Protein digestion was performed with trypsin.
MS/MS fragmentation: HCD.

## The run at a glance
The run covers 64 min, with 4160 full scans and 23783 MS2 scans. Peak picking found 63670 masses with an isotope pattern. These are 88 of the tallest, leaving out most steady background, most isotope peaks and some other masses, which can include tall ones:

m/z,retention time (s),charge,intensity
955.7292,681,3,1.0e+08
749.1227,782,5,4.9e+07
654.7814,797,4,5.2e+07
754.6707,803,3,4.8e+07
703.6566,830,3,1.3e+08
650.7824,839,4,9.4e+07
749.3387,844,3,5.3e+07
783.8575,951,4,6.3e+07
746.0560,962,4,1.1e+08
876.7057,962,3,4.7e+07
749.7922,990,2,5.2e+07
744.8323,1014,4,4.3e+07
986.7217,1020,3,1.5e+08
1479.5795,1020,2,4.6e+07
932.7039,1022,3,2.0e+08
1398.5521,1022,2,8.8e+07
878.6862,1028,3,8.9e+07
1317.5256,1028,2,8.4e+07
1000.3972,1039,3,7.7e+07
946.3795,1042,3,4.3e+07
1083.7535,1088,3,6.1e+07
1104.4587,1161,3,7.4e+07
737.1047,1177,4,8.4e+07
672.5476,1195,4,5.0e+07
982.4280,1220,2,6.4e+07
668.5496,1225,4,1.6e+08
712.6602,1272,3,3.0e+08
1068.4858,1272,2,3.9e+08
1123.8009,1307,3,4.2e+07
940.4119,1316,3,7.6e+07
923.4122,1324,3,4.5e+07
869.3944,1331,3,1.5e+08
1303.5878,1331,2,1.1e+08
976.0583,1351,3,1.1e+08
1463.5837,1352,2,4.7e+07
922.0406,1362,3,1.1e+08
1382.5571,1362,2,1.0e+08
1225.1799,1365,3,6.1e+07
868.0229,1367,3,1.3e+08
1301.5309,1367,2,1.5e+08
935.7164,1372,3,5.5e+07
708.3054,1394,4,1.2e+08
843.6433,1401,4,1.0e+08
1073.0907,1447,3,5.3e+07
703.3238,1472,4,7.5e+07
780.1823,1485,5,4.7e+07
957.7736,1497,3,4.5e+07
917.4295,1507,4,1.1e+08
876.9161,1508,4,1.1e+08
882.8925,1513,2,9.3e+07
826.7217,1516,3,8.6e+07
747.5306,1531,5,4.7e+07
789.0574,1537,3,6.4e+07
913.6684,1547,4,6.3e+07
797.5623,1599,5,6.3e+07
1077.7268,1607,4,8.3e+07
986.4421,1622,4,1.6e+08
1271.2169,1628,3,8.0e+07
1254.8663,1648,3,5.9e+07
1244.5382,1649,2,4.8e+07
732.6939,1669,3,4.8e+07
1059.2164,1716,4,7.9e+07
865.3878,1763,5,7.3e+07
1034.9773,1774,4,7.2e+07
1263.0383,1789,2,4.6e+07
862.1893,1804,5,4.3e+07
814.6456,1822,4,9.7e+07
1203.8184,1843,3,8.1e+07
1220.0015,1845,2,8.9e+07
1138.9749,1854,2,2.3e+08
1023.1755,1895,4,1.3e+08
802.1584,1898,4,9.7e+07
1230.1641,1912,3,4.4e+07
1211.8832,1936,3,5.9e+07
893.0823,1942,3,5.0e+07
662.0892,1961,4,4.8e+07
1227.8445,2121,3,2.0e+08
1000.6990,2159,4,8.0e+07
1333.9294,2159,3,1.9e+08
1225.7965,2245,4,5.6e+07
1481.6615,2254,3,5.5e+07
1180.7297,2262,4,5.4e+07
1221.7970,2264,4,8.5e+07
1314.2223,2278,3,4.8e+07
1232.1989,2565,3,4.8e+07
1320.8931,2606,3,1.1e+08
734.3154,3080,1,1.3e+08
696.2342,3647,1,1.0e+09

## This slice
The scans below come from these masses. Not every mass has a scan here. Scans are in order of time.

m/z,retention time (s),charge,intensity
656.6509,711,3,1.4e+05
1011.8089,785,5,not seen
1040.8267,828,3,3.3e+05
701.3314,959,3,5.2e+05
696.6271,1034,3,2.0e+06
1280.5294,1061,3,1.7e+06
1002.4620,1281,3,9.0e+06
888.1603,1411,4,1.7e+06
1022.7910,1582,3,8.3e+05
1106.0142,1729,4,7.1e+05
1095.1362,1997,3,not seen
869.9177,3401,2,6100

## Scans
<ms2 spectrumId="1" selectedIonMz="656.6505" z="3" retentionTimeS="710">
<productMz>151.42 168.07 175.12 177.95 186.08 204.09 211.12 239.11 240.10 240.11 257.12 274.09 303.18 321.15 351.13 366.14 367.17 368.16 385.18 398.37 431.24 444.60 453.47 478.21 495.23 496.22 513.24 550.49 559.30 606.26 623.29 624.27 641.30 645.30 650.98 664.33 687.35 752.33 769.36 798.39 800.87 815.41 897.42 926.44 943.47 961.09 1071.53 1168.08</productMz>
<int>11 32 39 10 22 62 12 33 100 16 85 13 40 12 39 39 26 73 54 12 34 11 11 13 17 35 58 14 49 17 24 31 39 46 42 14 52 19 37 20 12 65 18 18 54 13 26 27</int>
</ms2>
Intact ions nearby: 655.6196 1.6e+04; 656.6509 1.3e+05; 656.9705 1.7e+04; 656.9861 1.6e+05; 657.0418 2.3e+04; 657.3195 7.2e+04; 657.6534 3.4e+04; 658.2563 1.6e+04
Interpretation: QQQQQQQQQQQQQQR, firm, 99%
Identified fragments: y1 (175.12) | y2 (303.18) | y3 (431.24) | y4 (559.30) | y5 (687.35) | y6 (815.41) | y7 (943.47) | y8 (1071.53) | y10^2 (664.33) | b2 (257.12) | b3 (385.18) | b4 (513.24) | b5 (641.30) | b6 (769.36) | b7 (897.42) | y6-17 (798.39) | y7-17 (926.44) | b2-18 (239.11) | b2-17 (240.10) | b3-18 (367.17) | b3-17 (368.16) | b4-18 (495.23) | b4-17 (496.22) | b5-18 (623.29) | b5-17 (624.27) | b6-17 (752.33) | p-17^3 (650.98)

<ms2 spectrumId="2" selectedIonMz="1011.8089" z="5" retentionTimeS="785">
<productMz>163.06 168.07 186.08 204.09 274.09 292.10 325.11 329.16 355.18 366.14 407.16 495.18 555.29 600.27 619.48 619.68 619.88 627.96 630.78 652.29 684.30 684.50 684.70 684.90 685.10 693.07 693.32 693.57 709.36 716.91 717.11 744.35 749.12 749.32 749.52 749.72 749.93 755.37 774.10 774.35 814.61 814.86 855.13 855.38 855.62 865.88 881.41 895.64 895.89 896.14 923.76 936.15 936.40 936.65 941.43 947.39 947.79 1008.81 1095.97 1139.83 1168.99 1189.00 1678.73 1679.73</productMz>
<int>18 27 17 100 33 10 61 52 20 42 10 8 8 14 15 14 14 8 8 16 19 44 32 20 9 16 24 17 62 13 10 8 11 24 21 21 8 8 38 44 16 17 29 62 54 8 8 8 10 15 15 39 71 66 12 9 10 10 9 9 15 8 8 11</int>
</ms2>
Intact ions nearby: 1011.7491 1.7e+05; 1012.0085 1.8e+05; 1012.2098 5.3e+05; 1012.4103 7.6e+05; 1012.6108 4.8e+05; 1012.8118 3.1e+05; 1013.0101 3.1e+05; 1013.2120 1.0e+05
Interpretation: unknown

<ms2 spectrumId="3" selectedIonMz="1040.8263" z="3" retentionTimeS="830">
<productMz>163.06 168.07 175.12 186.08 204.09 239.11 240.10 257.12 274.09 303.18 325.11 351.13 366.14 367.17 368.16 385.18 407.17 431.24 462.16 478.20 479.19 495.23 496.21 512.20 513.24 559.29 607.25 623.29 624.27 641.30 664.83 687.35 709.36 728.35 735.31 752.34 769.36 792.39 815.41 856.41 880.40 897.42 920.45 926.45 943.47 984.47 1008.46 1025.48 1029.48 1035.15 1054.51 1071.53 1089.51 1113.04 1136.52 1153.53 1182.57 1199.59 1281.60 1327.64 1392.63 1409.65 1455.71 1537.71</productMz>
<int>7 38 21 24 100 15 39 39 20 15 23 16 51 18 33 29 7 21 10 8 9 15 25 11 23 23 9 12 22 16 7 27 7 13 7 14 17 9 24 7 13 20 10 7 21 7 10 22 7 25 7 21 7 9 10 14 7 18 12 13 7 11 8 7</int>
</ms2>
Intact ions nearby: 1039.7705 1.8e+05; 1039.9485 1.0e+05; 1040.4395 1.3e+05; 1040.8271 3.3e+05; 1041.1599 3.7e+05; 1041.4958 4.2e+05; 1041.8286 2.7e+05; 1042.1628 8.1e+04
Interpretation: QQQQQQQQQQQQQQQQQHVTSW(+31.99)PGK, fair, 80%
Identified fragments: y8 (943.47) | y9 (1071.53) | y10 (1199.59) | y11 (1327.64) | y12 (1455.71) | y12^2 (728.35) | y13^2 (792.39) | y14^2 (856.41) | y15^2 (920.45) | y16^2 (984.47) | b2 (257.12) | b3 (385.18) | b4 (513.24) | b5 (641.30) | b6 (769.36) | b7 (897.42) | b8 (1025.48) | b9 (1153.53) | b10 (1281.60) | b11 (1409.65) | b12 (1537.71) | y8-17 (926.45) | y9-17 (1054.51) | y10-17 (1182.57) | b2-18 (239.11) | b2-17 (240.10) | b3-18 (367.17) | b3-17 (368.16) | b4-18 (495.23) | b4-17 (496.21) | b5-18 (623.29) | b5-17 (624.27) | b6-17 (752.34) | b7-17 (880.40) | b8-17 (1008.46) | b9-17 (1136.52) | b11-17 (1392.63) | p-17^3 (1035.15)

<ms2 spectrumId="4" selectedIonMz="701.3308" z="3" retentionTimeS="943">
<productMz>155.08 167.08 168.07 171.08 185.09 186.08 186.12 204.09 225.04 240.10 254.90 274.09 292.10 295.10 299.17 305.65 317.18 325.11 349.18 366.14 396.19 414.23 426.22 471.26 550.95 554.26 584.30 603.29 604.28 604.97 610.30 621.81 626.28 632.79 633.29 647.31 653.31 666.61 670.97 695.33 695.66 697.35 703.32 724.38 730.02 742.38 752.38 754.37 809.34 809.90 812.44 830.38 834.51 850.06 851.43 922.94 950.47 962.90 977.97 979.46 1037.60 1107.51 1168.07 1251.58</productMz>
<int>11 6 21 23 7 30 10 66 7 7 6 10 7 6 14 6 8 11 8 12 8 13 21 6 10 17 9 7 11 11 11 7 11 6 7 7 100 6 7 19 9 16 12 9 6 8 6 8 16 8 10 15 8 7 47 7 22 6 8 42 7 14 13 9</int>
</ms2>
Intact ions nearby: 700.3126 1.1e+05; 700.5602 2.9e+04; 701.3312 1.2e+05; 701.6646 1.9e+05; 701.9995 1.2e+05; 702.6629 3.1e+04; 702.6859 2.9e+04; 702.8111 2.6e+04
Interpretation: GSP(+15.99)GKP(+15.99)GPQGPSGDPGP(+15.99)P(+15.99)GPP(+15.99)GK, fair, 70%; alternatively GSP(+15.99)GKPGP(+15.99)QGPSGDPGP(+15.99)P(+15.99)GPP(+15.99)GK, speculative, 5%
These differ only in where the modification sits.
Identified fragments for the leading candidate: y3 (317.18) | y4 (414.23) | y5 (471.26) | y6 (584.30) | y7 (697.35) | y7^2 (349.18) | y8 (754.37) | y9 (851.43) | y9^2 (426.22) | y13^2 (604.28) | y14^2 (632.79) | y18^2 (830.38) | y20^2 (922.94) | y21^2 (979.46) | y21^3 (653.31) | b14^2 (626.28) | b16^2 (703.32) | y2-18 (186.12) | y3-18 (299.17) | b3-18 (240.10) | p-18^3 (695.33) | p-17^3 (695.66) | int P(+15.99)GPQ (396.19) | y14^2 M+1 (633.29)

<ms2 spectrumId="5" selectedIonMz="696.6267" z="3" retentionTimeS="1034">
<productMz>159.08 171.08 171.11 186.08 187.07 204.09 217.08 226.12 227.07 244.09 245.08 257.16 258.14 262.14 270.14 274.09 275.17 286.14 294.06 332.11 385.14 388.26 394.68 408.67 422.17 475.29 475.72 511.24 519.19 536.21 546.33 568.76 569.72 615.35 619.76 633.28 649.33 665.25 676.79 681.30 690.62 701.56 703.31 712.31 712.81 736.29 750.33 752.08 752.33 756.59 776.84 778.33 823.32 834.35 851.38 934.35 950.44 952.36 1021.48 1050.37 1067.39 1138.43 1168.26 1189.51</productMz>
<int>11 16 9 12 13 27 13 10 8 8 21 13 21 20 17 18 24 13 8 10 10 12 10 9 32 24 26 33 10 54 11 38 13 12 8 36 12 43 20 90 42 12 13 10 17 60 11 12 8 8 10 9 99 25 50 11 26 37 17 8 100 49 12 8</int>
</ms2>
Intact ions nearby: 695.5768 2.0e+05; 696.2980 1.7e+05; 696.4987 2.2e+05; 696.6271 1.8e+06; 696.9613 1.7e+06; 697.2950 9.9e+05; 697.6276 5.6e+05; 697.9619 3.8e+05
Interpretation: TDFAKTC(+57.02)VADENAENC(+57.02)DK, good, 90%
Identified fragments: y2 (262.14) | y3 (422.17) | y4 (536.21) | y5 (665.25) | y6 (736.29) | b2 (217.08) | b12^2 (676.79) | b13^2 (712.31) | b14^2 (776.84) | y4-17 (519.19) | b13-18^2 (703.31) | p-18^3 (690.62) | int VAD (286.14) | b13^2 M+1 (712.81)

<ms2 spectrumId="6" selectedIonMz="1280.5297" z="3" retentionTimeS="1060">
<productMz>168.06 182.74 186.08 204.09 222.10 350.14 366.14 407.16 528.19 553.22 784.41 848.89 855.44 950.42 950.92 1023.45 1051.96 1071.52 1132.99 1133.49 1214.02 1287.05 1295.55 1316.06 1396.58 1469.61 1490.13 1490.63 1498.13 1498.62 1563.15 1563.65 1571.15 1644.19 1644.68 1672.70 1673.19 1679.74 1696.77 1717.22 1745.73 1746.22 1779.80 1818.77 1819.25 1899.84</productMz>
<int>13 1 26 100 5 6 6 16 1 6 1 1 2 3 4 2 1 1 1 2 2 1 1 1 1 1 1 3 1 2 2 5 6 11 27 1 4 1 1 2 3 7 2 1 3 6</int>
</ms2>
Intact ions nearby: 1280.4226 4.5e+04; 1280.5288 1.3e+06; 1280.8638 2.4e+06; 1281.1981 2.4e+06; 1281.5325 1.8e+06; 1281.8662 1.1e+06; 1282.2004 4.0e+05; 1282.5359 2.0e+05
Interpretation: no confident match

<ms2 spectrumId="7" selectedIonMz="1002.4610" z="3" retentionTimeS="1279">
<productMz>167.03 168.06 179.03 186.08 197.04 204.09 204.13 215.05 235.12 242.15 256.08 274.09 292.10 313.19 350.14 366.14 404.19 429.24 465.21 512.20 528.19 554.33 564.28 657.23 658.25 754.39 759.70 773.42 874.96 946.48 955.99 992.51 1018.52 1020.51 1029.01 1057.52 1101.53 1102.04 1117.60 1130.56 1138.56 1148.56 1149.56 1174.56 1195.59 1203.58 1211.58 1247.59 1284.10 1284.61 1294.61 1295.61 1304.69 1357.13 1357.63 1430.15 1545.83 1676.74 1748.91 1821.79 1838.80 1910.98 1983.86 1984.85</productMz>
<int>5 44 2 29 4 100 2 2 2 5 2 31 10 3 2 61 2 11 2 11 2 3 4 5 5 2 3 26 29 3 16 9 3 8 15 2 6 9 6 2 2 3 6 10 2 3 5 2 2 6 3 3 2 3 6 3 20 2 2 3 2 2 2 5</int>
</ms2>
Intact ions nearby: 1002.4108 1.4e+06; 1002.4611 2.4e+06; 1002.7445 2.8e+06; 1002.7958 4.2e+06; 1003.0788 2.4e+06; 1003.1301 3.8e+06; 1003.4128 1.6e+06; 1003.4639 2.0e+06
Interpretation: unidentified

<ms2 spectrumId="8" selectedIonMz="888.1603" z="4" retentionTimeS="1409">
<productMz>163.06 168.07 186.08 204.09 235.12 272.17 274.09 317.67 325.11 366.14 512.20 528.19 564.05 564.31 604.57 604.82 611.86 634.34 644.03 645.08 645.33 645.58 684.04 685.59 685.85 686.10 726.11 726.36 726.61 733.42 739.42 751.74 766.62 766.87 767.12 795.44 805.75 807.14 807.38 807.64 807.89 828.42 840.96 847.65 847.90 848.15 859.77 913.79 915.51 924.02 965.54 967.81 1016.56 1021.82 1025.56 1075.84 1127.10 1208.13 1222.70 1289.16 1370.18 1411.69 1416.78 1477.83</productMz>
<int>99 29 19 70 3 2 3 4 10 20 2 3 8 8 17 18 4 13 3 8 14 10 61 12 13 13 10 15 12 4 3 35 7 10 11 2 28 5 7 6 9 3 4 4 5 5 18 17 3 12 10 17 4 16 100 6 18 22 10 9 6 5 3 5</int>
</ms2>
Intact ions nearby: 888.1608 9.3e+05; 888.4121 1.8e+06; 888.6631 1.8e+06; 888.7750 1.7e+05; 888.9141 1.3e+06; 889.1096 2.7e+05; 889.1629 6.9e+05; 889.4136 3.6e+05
Interpretation: unassigned

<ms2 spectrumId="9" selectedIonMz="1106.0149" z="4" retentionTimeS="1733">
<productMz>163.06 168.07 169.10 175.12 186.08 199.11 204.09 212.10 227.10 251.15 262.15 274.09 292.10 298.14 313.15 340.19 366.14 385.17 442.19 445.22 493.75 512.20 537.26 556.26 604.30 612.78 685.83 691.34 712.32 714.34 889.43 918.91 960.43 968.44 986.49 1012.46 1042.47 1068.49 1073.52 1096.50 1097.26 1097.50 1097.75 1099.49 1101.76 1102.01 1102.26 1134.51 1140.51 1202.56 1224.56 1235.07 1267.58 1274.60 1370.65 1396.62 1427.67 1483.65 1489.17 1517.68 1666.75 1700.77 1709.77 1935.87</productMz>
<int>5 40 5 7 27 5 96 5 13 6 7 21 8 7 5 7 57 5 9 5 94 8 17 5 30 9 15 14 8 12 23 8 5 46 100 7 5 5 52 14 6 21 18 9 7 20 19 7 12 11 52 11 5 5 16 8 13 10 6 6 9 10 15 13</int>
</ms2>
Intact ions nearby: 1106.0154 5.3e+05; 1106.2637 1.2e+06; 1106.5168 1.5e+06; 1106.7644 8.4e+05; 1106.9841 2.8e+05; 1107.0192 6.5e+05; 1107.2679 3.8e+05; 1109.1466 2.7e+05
Interpretation: not identified

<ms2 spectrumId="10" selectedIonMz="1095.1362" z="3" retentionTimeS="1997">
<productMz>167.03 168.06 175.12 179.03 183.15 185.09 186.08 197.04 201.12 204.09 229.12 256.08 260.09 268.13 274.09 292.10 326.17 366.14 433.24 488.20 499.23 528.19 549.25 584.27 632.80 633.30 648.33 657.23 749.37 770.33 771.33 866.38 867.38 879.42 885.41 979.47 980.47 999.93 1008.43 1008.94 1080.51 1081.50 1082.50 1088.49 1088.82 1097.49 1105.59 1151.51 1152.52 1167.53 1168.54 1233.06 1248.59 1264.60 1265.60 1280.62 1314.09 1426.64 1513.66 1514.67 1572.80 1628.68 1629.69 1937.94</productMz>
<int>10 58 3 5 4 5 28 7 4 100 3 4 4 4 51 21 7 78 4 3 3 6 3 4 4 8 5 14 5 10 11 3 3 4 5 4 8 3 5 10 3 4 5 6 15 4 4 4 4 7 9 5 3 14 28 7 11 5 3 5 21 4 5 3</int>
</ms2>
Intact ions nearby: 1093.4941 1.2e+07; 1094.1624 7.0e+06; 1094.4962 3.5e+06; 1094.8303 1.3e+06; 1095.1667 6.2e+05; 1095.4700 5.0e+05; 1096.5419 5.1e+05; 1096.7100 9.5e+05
Interpretation: no confident match

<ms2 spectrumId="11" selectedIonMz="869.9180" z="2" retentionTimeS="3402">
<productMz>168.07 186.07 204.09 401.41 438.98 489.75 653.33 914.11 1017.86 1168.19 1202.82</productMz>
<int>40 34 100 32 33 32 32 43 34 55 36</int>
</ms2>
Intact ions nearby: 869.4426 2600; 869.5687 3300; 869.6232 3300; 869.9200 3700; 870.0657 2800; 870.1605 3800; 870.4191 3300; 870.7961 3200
Interpretation: NRDC(+57.02)RVDLGSEVYR, tentative, 60%
Identified fragments: y5 (653.33)

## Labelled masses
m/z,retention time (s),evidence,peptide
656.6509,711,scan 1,QQQQQQQQQQQQQQR
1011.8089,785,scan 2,unassigned
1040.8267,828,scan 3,QQQQQQQQQQQQQQQQQHVTSW(+31.99)PGK (uncertain)
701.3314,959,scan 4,GSP(+15.99)GKP(+15.99)GPQGPSGDPGP(+15.99)P(+15.99)GPP(+15.99)GK (uncertain)
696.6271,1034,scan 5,TDFAKTC(+57.02)VADENAENC(+57.02)DK
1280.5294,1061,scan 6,unassigned
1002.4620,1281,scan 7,unassigned
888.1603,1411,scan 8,unassigned
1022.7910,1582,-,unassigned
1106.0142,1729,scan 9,unassigned
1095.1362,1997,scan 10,unassigned
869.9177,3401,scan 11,NRDC(+57.02)RVDLGSEVYR (uncertain)